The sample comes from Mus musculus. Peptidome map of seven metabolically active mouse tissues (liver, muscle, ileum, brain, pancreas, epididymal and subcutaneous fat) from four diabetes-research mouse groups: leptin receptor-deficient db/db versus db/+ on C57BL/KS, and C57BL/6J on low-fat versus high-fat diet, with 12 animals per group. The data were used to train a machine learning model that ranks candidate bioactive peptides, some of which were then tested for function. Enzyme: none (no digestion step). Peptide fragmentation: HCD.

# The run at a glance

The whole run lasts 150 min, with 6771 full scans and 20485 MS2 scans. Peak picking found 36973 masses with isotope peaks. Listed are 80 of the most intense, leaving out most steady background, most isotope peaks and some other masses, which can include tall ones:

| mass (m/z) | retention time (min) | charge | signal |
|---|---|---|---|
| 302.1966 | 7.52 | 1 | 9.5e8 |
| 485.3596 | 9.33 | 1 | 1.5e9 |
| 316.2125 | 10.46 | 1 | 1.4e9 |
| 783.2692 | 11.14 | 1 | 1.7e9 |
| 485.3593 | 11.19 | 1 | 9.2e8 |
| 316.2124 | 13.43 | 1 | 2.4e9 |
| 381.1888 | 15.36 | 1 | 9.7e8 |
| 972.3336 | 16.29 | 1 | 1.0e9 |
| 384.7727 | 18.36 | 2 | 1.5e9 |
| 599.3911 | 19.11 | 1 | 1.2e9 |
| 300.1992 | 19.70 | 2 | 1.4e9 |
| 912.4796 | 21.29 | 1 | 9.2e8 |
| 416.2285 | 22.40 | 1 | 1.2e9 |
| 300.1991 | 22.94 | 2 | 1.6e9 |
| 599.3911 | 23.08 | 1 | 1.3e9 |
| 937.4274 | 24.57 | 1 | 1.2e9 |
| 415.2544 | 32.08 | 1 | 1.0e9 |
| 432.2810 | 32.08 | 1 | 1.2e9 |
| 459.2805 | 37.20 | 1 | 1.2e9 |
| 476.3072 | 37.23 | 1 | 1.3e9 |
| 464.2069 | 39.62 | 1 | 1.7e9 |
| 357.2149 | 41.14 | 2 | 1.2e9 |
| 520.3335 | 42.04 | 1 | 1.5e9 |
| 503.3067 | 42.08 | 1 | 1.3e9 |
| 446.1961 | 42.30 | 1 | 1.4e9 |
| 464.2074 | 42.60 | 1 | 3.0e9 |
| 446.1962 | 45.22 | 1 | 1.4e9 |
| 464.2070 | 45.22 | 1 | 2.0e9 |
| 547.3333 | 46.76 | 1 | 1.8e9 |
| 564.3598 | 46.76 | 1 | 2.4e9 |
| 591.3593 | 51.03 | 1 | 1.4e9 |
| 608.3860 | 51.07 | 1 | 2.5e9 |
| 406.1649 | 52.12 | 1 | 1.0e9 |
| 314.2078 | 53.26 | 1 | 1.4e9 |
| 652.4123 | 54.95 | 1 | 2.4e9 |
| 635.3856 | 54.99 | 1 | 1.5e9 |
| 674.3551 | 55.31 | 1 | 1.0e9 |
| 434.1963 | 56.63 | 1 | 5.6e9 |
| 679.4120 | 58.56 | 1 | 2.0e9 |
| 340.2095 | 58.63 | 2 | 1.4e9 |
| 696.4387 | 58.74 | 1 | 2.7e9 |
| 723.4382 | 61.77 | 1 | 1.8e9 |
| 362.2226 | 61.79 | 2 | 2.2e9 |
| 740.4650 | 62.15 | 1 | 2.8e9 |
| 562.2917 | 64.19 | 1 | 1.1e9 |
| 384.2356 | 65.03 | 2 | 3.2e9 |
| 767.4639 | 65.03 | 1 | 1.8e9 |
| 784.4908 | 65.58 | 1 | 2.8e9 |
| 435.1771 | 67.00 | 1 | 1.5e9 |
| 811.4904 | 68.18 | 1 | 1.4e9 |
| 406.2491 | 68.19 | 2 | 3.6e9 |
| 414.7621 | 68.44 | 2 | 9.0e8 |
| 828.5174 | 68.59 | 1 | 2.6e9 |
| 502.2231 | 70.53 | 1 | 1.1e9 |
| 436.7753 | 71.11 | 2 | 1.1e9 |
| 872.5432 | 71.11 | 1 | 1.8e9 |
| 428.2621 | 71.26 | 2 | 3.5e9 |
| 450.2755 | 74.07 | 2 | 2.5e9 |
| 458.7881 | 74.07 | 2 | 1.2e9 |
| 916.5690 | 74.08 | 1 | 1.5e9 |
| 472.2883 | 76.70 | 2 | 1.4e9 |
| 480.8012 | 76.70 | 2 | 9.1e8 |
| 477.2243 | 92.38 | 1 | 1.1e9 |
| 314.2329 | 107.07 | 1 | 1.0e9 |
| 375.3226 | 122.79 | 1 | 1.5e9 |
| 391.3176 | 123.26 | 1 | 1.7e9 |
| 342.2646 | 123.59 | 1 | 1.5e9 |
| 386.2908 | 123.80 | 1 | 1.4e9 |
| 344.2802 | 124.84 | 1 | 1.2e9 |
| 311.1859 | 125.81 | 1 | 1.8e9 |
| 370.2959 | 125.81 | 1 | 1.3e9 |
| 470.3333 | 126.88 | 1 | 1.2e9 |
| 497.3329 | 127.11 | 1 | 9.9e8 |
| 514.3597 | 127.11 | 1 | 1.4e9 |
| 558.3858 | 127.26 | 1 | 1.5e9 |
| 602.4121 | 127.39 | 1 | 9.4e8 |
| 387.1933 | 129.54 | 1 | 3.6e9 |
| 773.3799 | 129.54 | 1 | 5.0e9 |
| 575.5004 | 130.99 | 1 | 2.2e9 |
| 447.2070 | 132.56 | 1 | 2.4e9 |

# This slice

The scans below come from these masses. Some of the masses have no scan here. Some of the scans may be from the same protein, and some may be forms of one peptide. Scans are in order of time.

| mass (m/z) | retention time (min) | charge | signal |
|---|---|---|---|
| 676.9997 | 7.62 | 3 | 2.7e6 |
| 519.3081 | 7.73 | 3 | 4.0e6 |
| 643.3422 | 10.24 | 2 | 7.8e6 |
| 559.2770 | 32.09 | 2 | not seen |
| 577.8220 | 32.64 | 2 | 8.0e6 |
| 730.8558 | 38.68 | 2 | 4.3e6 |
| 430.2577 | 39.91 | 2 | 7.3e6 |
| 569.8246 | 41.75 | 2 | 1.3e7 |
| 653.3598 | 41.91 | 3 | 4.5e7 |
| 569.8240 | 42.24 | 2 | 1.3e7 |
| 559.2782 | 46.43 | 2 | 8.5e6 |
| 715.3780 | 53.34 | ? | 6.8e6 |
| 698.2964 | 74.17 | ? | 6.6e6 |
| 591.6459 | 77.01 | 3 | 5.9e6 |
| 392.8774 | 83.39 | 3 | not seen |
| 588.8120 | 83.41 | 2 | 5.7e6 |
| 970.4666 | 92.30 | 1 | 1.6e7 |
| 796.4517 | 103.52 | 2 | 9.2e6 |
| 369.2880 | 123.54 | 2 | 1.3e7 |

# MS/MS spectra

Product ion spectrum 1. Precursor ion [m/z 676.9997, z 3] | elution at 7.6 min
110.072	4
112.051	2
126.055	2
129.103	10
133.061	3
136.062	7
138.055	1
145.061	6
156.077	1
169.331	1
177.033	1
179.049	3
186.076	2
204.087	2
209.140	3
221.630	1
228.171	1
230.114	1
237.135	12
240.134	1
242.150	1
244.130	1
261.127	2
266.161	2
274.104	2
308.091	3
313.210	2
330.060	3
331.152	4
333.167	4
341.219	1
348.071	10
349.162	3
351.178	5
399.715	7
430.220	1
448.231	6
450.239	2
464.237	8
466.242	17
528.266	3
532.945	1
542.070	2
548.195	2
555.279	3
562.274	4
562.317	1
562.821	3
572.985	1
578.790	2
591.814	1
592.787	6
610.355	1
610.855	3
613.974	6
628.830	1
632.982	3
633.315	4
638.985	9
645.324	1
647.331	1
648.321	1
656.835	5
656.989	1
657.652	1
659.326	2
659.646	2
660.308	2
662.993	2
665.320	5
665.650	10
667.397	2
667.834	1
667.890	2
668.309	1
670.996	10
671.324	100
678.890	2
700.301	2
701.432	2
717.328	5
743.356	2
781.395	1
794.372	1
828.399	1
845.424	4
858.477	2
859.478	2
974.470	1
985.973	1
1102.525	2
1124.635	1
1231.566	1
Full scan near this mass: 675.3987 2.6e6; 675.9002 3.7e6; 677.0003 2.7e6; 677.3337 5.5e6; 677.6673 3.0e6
Peak assignments:
- y1, 133.061
- b3++, 221.630
- b2, 313.210
- b7++, 399.715
- b8++, 464.237
- b9++, 528.266
- b10++, 592.787
- b11-NH3++, 648.321
- b11++, 656.835
- y7, 660.308
- precursor-H2O+++, 670.996
- precursor-NH3+++, 671.324
- y8-NH3, 700.301
- y8, 717.328
- b7-NH3, 781.395
- y16++, 794.372
- y9-NH3, 828.399
- y9, 845.424
- y10, 974.470
- y11, 1102.525
- y12, 1231.566
Ranked matches:
1) RREGLGEEQEKGARGGEGN [near certain]
Source protein: Sterol O-acyltransferase 2 (Soat2, O88908)

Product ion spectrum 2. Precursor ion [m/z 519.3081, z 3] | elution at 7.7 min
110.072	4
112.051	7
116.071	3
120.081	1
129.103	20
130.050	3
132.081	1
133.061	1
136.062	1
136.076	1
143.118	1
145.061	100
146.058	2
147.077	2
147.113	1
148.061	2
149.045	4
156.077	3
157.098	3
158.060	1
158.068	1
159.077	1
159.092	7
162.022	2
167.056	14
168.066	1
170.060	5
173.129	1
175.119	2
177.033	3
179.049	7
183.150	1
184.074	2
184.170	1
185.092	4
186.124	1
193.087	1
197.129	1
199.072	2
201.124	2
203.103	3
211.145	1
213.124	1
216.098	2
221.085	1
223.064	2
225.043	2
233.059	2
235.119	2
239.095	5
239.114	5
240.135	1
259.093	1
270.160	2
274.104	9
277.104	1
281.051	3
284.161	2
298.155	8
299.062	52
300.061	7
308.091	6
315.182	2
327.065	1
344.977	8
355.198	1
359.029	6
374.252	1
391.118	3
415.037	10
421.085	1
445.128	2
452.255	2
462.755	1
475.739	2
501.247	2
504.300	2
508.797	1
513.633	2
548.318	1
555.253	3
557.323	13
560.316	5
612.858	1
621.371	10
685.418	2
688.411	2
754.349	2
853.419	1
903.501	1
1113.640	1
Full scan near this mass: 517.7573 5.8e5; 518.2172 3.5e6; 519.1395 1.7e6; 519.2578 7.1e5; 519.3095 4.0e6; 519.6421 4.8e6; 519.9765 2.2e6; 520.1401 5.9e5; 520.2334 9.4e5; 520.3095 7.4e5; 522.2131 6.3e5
Peak assignments:
- imm(W), 159.092
- y1, 175.119
- b2-NH3, 298.155
- b2, 315.182
- y3, 374.252
- y8++, 452.255
- y9++, 508.797
- precursor-NH3+++, 513.633
- y10-H2O++, 548.318
- y10++, 557.323
- y5, 560.316
- y11-NH3++, 612.858
- y11++, 621.371
- y12++, 685.418
- y6, 688.411
- y8, 903.501
- y10, 1113.640
Ranked matches:
1) WKKPLSQKGEKAR [very likely]
Source protein: Solute carrier family 22 member 18 (Slc67a1, Q78KK3)

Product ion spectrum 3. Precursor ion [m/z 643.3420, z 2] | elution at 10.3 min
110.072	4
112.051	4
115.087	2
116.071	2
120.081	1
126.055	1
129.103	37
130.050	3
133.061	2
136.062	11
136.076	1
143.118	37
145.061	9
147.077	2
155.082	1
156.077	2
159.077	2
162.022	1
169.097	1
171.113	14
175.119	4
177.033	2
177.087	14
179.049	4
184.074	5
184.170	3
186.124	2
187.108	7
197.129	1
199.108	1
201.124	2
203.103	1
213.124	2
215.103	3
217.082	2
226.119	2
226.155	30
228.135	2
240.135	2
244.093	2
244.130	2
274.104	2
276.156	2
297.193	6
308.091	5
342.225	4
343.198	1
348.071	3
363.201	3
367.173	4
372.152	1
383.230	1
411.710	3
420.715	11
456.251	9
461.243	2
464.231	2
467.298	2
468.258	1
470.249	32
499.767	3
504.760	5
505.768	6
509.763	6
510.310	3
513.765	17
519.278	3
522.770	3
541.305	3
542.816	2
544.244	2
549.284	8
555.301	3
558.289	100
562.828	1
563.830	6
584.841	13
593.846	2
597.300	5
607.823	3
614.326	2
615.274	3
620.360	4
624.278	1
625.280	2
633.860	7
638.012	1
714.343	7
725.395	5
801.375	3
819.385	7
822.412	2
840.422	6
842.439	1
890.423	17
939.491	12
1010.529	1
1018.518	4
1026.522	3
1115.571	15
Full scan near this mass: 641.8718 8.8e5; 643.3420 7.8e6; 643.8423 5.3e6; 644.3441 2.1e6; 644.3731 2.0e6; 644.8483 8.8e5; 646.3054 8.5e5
Peak assignments:
- a2, 143.118
- y2-H2O, 159.077
- internal VS-H2O, 169.097
- b2, 171.113
- y2, 177.087
- internal VS, 187.108
- internal VP, 197.129
- internal DV, 215.103
- internal PK, 226.155
- internal NE, 244.093
- internal KD, 244.130
- y3, 276.156
- internal PKA, 297.193
- internal KDV, 343.198
- internal AGNE, 372.152
- b5, 467.298
- internal PKAGN, 468.258
- b10++, 505.768
- y10++, 509.763
- y5, 519.278
- y11-H2O++, 549.284
- b11++, 555.301
- y11++, 558.289
- internal PKAGNE, 597.300
- y12++, 607.823
- y8-H2O, 801.375
- y8, 819.385
- y9, 890.423
- b10, 1010.529
- y10, 1018.518
- y11, 1115.571
Ranked matches:
1) AVPKAGNEKDVSA [near certain]
Source protein: Hsp90 co-chaperone Cdc37 (Cdc37, Q61081)

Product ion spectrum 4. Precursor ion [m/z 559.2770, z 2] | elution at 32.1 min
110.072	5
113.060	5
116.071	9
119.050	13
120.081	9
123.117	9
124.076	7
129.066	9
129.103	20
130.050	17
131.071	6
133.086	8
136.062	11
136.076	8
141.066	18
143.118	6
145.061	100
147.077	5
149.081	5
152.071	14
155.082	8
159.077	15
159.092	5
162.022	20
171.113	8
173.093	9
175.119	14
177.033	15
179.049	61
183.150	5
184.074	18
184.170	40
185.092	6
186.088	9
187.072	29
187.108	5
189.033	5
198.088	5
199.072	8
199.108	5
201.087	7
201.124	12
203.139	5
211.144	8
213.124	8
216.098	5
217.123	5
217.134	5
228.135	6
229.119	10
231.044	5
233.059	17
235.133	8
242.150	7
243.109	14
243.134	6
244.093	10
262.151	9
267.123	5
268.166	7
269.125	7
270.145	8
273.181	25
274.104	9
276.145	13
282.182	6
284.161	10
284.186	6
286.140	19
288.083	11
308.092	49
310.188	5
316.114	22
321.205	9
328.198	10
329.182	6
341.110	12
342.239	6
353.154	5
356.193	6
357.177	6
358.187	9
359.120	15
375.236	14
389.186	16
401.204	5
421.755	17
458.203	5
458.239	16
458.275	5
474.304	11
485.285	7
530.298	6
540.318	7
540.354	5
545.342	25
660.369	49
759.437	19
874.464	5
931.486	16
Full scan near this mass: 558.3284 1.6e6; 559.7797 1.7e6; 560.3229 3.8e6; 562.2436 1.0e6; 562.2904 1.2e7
Peak assignments:
- a2, 159.077
- y1, 175.119
- b2, 187.072
- a3, 216.098
- b3, 244.093
- y2, 262.151
- internal VDA, 286.140
- internal DGD, 288.083
- b4-H2O, 341.110
- b4, 359.120
- y3, 375.236
- y4, 474.304
- y5, 545.342
- y6, 660.369
- y7, 759.437
- y8, 874.464
- y9, 931.486
Ranked matches:
1) ADGDVDAVLSR [near certain]
Source protein: Cytosolic 10-formyltetrahydrofolate dehydrogenase (Aldh1l1, Q8R0Y6)

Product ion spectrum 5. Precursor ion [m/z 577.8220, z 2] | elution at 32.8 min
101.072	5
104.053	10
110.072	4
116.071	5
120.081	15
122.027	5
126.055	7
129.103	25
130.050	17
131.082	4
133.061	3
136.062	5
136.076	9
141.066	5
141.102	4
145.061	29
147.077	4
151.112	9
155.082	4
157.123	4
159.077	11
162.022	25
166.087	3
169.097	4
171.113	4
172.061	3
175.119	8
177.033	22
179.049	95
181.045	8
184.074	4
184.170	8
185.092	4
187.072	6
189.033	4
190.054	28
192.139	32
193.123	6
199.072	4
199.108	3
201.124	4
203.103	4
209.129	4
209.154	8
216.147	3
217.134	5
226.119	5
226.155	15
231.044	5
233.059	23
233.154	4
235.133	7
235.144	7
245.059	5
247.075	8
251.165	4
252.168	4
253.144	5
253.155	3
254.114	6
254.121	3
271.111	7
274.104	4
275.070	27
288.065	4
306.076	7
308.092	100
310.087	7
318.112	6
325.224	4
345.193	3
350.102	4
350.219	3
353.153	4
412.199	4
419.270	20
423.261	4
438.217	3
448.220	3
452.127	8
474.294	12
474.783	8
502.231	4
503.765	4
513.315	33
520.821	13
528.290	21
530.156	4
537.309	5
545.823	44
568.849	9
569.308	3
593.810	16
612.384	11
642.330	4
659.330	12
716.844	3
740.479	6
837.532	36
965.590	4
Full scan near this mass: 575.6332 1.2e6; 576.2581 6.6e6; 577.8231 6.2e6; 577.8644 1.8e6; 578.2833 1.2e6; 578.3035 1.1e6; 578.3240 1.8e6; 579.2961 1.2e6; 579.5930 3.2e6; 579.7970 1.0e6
Peak assignments:
- imm(Q), 101.072
- imm(M), 104.053
- y1, 175.119
- b1, 190.054
- b2-CH4SO, 254.114
- b2, 318.112
- y7++, 419.270
- y8-NH3++, 474.783
- y4, 513.315
- precursor-CH4SO++, 545.823
- precursor-NH3++, 569.308
- y5, 612.384
- b5, 642.330
- y6, 740.479
- y7, 837.532
- y8, 965.590
Ranked matches:
1) (+42.01)-M(+15.99)QPKVPQLR [near certain]
Source protein: Sterol O-acyltransferase 2 (Soat2, O88908)

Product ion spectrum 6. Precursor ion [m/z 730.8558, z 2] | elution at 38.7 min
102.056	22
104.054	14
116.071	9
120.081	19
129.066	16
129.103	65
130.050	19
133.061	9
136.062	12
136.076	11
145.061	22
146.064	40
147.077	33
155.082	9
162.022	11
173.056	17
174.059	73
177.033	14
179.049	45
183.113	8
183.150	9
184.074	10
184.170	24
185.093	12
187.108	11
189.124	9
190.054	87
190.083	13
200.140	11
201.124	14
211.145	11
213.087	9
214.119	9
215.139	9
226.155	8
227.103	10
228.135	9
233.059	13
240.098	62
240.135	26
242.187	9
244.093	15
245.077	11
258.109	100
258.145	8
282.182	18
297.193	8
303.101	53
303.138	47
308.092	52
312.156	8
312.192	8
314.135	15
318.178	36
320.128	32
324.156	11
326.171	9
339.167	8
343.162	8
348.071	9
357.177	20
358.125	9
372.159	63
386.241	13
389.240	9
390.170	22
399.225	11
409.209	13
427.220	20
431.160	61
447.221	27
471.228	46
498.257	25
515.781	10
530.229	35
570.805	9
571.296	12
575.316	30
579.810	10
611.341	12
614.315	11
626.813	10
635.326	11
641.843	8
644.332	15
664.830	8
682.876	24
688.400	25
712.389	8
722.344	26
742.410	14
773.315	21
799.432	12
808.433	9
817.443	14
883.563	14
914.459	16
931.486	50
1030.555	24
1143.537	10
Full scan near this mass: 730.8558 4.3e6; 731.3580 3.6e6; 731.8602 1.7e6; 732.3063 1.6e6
Peak assignments:
- imm(E), 102.056
- imm(M), 104.054
- y1, 133.061
- a1, 146.064
- y2-NH3, 173.056
- b1, 174.059
- y2, 190.083
- b2, 303.101
- y3, 318.178
- internal EQV-H2O, 339.167
- internal VNE, 343.162
- internal EQV, 357.177
- internal KEK, 386.241
- b3, 431.160
- y4, 447.221
- y9++, 515.781
- b4, 530.229
- y10-H2O++, 570.805
- y10-NH3++, 571.296
- y5, 575.316
- y10++, 579.810
- y11-H2O++, 635.326
- y11++, 644.332
- b11++, 664.830
- y6, 688.400
- precursor-NH3++, 722.344
- b6, 773.315
- y7-H2O, 799.432
- y7, 817.443
- y8-NH3, 914.459
- y8, 931.486
- y9, 1030.555
- b9, 1143.537
Ranked matches:
1) (+42.01)-MEQVNELKEKGN [near certain]
Source protein: Stress-induced-phosphoprotein 1 (Stip1, Q60864)

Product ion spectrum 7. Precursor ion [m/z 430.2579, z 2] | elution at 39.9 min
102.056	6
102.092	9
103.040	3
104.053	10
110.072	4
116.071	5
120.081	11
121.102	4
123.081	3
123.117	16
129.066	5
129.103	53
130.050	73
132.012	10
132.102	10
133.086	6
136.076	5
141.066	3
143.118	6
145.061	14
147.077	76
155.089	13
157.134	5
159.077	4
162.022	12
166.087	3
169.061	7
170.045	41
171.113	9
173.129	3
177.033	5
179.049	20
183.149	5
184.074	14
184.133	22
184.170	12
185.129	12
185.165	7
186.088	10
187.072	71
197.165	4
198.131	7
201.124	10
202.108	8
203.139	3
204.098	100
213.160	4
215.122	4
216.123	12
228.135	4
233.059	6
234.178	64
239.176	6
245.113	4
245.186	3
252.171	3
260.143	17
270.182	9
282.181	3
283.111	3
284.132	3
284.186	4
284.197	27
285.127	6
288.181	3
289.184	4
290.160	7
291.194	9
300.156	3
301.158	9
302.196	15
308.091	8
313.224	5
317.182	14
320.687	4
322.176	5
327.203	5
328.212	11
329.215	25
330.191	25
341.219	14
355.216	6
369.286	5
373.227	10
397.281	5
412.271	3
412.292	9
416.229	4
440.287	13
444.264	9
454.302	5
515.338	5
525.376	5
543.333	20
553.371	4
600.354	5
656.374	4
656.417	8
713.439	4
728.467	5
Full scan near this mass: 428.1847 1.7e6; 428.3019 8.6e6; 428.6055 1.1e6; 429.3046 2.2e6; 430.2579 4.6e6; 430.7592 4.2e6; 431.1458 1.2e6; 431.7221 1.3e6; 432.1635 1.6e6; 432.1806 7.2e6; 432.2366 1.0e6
Peak assignments:
- imm(M), 104.053
- y1-H2O, 129.066
- y1-NH3, 130.050
- y1, 147.077
- y2-H2O, 186.088
- y2-NH3, 187.072
- y2, 204.098
- b2, 260.143
- internal VIG, 270.182
- internal IAV, 284.197
- y3-NH3, 300.156
- internal KIA, 313.224
- y3, 317.182
- internal AVIG, 341.219
- b3-H2O, 355.216
- b3, 373.227
- internal IAVI, 397.281
- internal KIAV, 412.292
- b4, 444.264
- a5, 515.338
- b5, 543.333
- b6, 656.417
- b7, 713.439
- y7, 728.467
Ranked matches:
1) MKIAVIGQ [near certain]
Source protein: Cytosolic 10-formyltetrahydrofolate dehydrogenase (Aldh1l1, Q8R0Y6)

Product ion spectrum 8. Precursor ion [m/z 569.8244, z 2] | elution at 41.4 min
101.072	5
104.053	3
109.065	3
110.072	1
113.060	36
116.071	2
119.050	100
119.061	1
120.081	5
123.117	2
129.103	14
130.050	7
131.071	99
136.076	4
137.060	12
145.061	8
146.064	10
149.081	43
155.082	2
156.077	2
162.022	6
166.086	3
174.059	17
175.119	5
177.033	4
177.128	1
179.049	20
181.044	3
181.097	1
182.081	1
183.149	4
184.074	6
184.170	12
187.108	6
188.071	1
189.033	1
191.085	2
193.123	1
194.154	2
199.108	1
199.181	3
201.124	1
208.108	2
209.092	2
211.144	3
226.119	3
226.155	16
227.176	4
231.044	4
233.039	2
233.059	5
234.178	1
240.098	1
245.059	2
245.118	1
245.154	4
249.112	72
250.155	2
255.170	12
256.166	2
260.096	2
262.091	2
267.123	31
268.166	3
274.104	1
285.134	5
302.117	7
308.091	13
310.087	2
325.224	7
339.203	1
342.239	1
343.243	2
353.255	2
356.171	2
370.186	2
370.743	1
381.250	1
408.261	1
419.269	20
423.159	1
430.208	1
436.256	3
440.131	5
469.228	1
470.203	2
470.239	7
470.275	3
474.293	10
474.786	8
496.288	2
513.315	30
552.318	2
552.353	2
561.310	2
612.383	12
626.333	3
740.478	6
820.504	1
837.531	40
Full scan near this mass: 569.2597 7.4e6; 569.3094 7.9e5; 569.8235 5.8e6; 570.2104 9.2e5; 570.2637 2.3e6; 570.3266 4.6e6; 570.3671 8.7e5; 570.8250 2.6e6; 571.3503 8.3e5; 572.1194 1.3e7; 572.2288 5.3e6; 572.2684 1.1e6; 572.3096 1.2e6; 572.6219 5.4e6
Compared with scan 5, this peptide measures about 16.00 Da lighter. Shared peaks include that scan's y1, y4, y5, y6, y7 and y7++. Shifted by that mass: that scan's b1 to 174.059, b2 to 302.117, b5 to 626.333.
Peak assignments:
- imm(Q), 101.072
- imm(M), 104.053
- a1, 146.064
- b1, 174.059
- y1, 175.119
- b2, 302.117
- y6++, 370.743
- y7++, 419.269
- y8-NH3++, 474.786
- y4-NH3, 496.288
- y4, 513.315
- precursor-NH3++, 561.310
- y5, 612.383
- b5, 626.333
- y6, 740.478
- y7-NH3, 820.504
- y7, 837.531
Ranked matches:
1) (+42.01)-MQPKVPQLR [near certain]
Source protein: Sterol O-acyltransferase 2 (Soat2, O88908)

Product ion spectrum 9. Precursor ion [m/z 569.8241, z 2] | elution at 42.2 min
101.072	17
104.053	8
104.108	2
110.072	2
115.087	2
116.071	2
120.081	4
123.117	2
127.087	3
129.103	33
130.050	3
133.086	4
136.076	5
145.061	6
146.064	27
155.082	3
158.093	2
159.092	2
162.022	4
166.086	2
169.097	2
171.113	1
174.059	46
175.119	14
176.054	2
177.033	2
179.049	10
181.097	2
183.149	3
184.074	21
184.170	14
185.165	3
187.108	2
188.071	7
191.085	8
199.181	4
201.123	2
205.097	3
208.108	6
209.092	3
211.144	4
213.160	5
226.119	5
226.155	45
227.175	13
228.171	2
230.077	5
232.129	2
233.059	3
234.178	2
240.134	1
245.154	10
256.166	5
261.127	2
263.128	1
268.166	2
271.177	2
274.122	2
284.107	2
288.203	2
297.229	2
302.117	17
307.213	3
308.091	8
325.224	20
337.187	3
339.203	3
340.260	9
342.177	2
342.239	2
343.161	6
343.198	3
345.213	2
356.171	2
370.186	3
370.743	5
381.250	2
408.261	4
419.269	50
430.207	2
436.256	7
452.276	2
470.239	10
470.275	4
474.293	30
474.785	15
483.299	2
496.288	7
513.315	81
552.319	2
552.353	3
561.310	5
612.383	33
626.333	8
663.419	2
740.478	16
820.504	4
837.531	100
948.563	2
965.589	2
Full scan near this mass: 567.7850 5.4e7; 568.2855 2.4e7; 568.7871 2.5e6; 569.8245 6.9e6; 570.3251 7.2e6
Same precursor as scan 8. Recurring here: that scan's b5, y1, y4, y5, y6, y6++, y7 and y7++.
Peak assignments:
- imm(Q), 101.072
- imm(M), 104.053
- a1, 146.064
- y1-NH3, 158.093
- b1, 174.059
- y1, 175.119
- internal QP, 226.119
- internal PK, 226.155
- internal KV, 228.171
- y2-NH3, 271.177
- a2, 274.122
- b2-H2O, 284.107
- y2, 288.203
- b2, 302.117
- internal PKV, 325.224
- internal PQL, 339.203
- y6++, 370.743
- y7++, 419.269
- y8-NH3++, 474.785
- y8++, 483.299
- y4-NH3, 496.288
- y4, 513.315
- precursor-NH3++, 561.310
- y5, 612.383
- b5, 626.333
- internal PKVPQL, 663.419
- y6, 740.478
- y7-NH3, 820.504
- y7, 837.531
- y8-NH3, 948.563
- y8, 965.589
Ranked matches:
1) (+42.01)-MQPKVPQLR [near certain]
Source protein: Sterol O-acyltransferase 2 (Soat2, O88908)

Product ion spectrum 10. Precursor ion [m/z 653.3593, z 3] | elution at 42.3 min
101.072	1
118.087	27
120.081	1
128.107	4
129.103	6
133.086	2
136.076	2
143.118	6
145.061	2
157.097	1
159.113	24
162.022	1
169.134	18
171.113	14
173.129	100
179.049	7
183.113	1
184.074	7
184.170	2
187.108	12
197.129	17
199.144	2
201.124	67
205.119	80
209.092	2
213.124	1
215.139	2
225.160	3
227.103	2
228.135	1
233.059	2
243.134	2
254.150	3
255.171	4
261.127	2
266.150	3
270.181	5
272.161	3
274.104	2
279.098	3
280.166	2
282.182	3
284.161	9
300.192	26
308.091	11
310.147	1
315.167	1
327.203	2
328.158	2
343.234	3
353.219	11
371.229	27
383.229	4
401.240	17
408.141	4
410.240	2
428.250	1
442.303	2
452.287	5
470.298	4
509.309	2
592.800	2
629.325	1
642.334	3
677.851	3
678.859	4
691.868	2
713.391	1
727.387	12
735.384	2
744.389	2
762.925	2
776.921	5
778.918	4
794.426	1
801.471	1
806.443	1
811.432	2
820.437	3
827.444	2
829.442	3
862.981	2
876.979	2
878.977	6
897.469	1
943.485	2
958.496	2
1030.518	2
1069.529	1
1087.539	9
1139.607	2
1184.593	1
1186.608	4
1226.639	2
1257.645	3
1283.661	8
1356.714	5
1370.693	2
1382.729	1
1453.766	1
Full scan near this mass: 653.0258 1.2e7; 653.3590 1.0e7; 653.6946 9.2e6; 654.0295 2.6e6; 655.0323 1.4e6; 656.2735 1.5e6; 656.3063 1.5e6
Peak assignments:
- y1, 118.087
- b2-H2O, 197.129
- y2-H2O, 201.124
- b2, 215.139
- internal VPS-H2O, 266.150
- internal VPS, 284.161
- internal LNV, 327.203
- internal EKL-H2O, 353.219
- internal EKL, 371.229
- y4-NH3, 401.240
- b11++, 629.325
- b12++, 678.859
- b13++, 727.387
- y15-NH3++, 806.443
- b9, 1030.518
- b11, 1257.645
- b12, 1356.714
- b13, 1453.766
Ranked matches:
1) LTDM(+15.99)KPAEKLNVPSAKTV [very likely]
Source protein: Dynein axonemal intermediate chain 4 (Dnai4, E9PYY5)

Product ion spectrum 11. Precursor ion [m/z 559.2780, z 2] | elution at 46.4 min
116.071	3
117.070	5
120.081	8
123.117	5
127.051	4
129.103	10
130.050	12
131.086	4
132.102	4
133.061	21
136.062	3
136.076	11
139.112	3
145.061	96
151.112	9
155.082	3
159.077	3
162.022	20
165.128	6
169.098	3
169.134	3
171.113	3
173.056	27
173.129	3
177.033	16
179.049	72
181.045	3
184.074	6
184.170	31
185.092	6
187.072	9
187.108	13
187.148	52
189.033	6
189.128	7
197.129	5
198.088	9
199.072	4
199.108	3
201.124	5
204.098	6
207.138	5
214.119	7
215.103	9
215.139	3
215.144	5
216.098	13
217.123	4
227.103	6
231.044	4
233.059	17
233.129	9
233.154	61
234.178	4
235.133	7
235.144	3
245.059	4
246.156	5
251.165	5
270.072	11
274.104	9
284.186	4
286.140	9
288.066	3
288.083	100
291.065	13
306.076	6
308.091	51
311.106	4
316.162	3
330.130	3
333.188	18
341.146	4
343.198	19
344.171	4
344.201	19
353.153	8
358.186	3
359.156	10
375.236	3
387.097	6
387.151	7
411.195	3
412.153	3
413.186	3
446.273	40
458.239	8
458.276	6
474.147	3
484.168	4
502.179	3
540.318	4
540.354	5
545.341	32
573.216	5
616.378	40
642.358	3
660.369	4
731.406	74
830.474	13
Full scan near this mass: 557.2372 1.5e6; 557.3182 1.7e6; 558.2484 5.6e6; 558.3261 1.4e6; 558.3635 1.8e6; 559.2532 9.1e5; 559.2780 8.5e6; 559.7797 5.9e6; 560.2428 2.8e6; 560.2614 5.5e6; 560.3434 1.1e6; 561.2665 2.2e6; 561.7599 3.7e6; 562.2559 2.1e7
Peak assignments:
- a2, 145.061
- b2, 173.056
- y2, 246.156
- b3-H2O, 270.072
- internal VDA, 286.140
- b3, 288.083
- y3-NH3, 316.162
- internal DVD, 330.130
- y3, 333.188
- a4, 359.156
- b4, 387.151
- y4, 446.273
- b5-H2O, 484.168
- b5, 502.179
- y5, 545.341
- b6, 573.216
- y6, 616.378
- y7, 731.406
- y8, 830.474
Ranked matches:
1) DGDVDAVLSRA [near certain]
Source protein: Cytosolic 10-formyltetrahydrofolate dehydrogenase (Aldh1l1, Q8R0Y6)

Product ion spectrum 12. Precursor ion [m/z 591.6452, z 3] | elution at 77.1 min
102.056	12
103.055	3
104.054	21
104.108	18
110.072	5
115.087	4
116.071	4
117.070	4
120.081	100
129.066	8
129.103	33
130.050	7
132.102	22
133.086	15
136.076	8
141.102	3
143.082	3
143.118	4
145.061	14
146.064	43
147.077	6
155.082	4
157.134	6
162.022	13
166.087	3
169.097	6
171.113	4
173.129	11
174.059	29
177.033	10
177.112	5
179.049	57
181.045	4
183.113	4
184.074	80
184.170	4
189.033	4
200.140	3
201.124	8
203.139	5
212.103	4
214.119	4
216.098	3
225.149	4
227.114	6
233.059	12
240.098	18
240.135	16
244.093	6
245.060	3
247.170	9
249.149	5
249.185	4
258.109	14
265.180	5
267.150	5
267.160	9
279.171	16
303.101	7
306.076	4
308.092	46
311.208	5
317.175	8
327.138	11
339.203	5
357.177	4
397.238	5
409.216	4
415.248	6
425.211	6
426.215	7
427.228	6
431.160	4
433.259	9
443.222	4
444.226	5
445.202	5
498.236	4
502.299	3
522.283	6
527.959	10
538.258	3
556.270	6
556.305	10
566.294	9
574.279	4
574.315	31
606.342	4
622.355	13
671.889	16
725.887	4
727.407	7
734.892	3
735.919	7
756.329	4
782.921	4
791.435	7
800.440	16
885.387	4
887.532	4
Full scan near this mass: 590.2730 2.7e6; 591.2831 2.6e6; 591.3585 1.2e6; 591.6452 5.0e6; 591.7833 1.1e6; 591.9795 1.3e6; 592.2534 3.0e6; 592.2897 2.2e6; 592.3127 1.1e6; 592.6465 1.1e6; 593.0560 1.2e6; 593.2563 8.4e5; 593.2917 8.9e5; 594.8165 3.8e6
Compared with scan 6, this peptide measures about 312.22 Da heavier. Shared peaks include scan 6's b1, b2 and b3. Shifted by that mass, divided by the ion's charge: that scan's y2 to 502.299 (y5 here), y5 to 887.532 (y8 here), y9++ to 671.889 (y12++ here), y10++ to 735.919 (y13++ here), y11++ to 800.440 (y14++ here).
Peak assignments:
- imm(E), 102.056
- imm(M), 104.054
- y1, 132.102
- a1, 146.064
- b1, 174.059
- y2, 203.139
- b2, 303.101
- b3, 431.160
- y5, 502.299
- y11++, 622.355
- y12++, 671.889
- y13-NH3++, 727.407
- y13++, 735.919
- y14-H2O++, 791.435
- y14++, 800.440
- y8, 887.532
Ranked matches:
1) (+42.01)-MEQVNELKEKGNKAL [near certain]
Source protein: Stress-induced-phosphoprotein 1 (Stip1, Q60864)

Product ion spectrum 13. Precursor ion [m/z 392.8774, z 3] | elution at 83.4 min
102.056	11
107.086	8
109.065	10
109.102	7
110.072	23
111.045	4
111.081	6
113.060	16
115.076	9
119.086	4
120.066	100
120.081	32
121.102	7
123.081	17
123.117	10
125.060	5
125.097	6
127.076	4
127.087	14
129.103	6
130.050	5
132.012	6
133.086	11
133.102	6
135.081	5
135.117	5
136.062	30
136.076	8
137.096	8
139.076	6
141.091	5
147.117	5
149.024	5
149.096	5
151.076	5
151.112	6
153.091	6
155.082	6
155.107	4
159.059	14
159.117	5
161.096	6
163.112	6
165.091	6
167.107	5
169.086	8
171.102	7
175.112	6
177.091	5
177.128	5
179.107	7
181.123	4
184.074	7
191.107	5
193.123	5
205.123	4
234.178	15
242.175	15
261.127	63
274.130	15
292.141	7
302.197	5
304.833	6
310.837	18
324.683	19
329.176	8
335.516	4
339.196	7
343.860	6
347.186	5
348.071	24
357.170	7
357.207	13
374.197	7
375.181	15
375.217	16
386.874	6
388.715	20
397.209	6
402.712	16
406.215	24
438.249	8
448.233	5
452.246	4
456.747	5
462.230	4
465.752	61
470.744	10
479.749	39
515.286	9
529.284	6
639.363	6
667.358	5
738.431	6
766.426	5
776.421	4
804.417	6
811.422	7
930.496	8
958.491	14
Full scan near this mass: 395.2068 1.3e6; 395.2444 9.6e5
Peak assignments:
- y1-H2O, 102.056
- imm(H), 110.072
- y1, 120.066
- imm(F), 120.081
- a2, 127.087
- imm(Y), 136.076
- b2, 155.082
- b3-H2O, 274.130
- b3, 292.141
- b6++, 324.683
- precursor-H2O+++, 386.874
- b7-H2O++, 397.209
- b7++, 406.215
- b8-H2O++, 470.744
- b8++, 479.749
- b9++, 529.284
- y5-H2O, 667.358
- b7, 811.422
- a8, 930.496
- b8, 958.491
Ranked matches:
1) GPHSLRYFVT [near certain]
Source protein: H-2 class I histocompatibility antigen, K-D alpha chain (H2-K1, P01902) (or a close relative)

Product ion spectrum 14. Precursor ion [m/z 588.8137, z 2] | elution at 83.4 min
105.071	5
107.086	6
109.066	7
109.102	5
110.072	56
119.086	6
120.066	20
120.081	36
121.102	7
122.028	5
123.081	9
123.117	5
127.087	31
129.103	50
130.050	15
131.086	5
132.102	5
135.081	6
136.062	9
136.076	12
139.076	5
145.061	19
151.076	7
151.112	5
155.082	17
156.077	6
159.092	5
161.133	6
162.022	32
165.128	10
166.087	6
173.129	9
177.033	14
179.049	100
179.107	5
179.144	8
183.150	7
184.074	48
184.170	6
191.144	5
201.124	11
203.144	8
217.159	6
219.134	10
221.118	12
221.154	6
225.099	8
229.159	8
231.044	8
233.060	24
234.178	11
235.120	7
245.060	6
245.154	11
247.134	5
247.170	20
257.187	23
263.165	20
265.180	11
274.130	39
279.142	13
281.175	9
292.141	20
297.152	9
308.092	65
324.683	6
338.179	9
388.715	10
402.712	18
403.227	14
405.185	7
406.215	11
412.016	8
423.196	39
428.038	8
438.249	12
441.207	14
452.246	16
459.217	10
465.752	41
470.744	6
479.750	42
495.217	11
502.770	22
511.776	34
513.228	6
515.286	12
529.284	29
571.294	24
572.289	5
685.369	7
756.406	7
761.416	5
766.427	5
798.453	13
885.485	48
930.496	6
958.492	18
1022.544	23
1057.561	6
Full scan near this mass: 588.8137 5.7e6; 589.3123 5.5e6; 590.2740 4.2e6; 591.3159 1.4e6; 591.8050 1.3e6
The same neutral mass as scan 13, at another charge and at about the same time. Shared peaks include scan 13's b2, b3, b6++, b7++, b8, b8++, b9++ and y1.
Peak assignments:
- imm(H), 110.072
- y1, 120.066
- imm(F), 120.081
- a2, 127.087
- imm(Y), 136.076
- b2, 155.082
- y2-H2O, 201.124
- y2, 219.134
- b3-H2O, 274.130
- b3, 292.141
- b6++, 324.683
- b7++, 406.215
- b8-H2O++, 470.744
- b8++, 479.750
- y8-H2O++, 502.770
- y8++, 511.776
- b9++, 529.284
- y5, 685.369
- y6, 798.453
- y7, 885.485
- a8, 930.496
- b8, 958.492
- y8, 1022.544
- b9, 1057.561
Ranked matches:
1) GPHSLRYFVT [near certain]
Source protein: H-2 class I histocompatibility antigen, K-D alpha chain (H2-K1, P01902) (or a close relative)

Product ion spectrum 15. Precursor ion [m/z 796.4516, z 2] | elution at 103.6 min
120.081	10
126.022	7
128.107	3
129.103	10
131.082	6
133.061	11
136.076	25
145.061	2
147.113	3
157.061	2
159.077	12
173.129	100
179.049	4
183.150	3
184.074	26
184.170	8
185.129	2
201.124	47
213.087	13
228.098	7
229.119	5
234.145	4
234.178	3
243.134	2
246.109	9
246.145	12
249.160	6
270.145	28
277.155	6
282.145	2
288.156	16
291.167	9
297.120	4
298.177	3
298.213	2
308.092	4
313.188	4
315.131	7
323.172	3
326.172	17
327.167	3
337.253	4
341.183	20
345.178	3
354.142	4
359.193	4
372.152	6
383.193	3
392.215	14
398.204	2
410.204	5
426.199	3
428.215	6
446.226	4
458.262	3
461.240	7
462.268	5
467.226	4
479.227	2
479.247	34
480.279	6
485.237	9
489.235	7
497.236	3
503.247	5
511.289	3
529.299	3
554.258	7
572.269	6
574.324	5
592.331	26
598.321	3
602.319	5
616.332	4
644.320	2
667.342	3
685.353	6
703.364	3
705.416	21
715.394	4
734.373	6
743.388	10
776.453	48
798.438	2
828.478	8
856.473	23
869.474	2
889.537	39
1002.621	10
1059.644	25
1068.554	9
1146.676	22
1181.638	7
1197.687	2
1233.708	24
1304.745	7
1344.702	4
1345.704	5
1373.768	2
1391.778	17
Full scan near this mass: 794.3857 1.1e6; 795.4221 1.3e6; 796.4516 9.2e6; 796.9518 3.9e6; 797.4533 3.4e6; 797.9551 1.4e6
Peak assignments:
- y1-H2O, 129.103
- internal SA-CO, 131.082
- internal SG, 145.061
- y1, 147.113
- internal SA, 159.077
- a2, 173.129
- internal IA, 185.129
- b2, 201.124
- internal SAS-H2O, 228.098
- y2, 234.145
- internal SAS, 246.109
- b3-H2O, 270.145
- b3, 288.156
- y3, 291.167
- internal LIA, 298.213
- b4-H2O, 341.183
- internal SSGL, 345.178
- b4, 359.193
- y4, 392.215
- b5-H2O, 428.215
- b5, 446.226
- y5-H2O, 461.240
- y5, 479.247
- b7-H2O, 572.269
- y6-H2O, 574.324
- y6, 592.331
- b8-H2O, 685.353
- b8, 703.364
- y7, 705.416
- y8, 776.453
- b9-H2O, 798.438
- b10-H2O, 869.474
- y9, 889.537
- y10, 1002.621
- y11, 1059.644
- y12, 1146.676
- y13, 1233.708
- y14, 1304.745
- y15-H2O, 1373.768
- y15, 1391.778
Ranked matches:
1) SISASSGLIALLSTGSK [near certain]
Source protein: Translocon-associated protein subunit gamma (Ssr3, Q9DCF9)

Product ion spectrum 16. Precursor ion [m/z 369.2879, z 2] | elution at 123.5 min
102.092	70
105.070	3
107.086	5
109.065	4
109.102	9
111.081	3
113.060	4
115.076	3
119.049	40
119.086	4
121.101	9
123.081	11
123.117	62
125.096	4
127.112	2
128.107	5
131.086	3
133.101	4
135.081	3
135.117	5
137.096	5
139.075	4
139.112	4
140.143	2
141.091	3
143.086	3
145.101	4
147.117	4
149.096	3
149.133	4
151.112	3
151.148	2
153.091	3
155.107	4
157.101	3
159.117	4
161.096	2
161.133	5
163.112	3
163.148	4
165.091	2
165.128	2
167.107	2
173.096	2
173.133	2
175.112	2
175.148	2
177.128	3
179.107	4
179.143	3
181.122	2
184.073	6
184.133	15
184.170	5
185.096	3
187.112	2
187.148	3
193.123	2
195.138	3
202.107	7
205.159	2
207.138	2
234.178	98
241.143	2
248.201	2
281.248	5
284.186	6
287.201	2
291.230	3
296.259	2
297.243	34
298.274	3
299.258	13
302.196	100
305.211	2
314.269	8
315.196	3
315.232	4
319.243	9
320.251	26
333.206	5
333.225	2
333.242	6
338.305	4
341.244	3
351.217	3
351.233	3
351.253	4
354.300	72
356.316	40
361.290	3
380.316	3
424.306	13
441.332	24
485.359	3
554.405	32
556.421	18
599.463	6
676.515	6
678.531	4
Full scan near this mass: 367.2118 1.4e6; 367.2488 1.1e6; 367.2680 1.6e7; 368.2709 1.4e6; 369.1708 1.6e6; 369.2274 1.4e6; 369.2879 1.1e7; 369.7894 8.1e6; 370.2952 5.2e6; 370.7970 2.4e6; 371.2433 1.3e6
Peak assignments: no assignments
Ranked matches: no confident match

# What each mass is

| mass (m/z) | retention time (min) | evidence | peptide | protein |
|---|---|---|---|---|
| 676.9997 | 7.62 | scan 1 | RREGLGEEQEKGARGGEGN | Soat2 |
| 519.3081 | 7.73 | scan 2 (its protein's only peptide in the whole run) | WKKPLSQKGEKAR | Slc67a1 (rests on one peptide) |
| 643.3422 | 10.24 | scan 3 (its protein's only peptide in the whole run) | AVPKAGNEKDVSA | Cdc37 (rests on one peptide) |
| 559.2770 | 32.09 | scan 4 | ADGDVDAVLSR | Aldh1l1 |
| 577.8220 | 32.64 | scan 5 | (+42.01)-M(+15.99)QPKVPQLR | Soat2 |
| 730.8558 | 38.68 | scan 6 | (+42.01)-MEQVNELKEKGN | Stip1 |
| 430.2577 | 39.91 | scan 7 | MKIAVIGQ | Aldh1l1 |
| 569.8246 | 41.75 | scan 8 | (+42.01)-MQPKVPQLR | Soat2 |
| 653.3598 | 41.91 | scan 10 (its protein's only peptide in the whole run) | LTDM(+15.99)KPAEKLNVPSAKTV | Dnai4 (rests on one peptide) |
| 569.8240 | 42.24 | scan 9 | (+42.01)-MQPKVPQLR | Soat2 |
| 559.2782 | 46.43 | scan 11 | DGDVDAVLSRA | Aldh1l1 |
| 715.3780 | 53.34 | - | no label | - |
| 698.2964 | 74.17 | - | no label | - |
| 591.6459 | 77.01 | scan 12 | (+42.01)-MEQVNELKEKGNKAL | Stip1 |
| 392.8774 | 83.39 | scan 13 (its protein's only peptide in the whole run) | GPHSLRYFVT | H2-K1 (or a close relative) (rests on one peptide) |
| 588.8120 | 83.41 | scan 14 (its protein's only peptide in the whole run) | GPHSLRYFVT | H2-K1 (or a close relative) (rests on one peptide) |
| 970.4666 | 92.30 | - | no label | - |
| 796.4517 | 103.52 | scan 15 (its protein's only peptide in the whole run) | SISASSGLIALLSTGSK | Ssr3 (rests on one peptide) |
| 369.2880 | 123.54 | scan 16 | no label | - |

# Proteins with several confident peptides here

- Scans 1, 5, 8 and 9: 2 peptides of Sterol O-acyltransferase 2 (Soat2, O88908). These scans cover residues 1-28 of its 525 residues.
- Scans 4, 7 and 11: 3 peptides of Cytosolic 10-formyltetrahydrofolate dehydrogenase (Aldh1l1, Q8R0Y6). These scans cover residues 1-8 and 816-827 of its 902 residues.
- Scans 6 and 12: 2 peptides of Stress-induced-phosphoprotein 1 (Stip1, Q60864). These scans cover residues 1-15 of its 543 residues.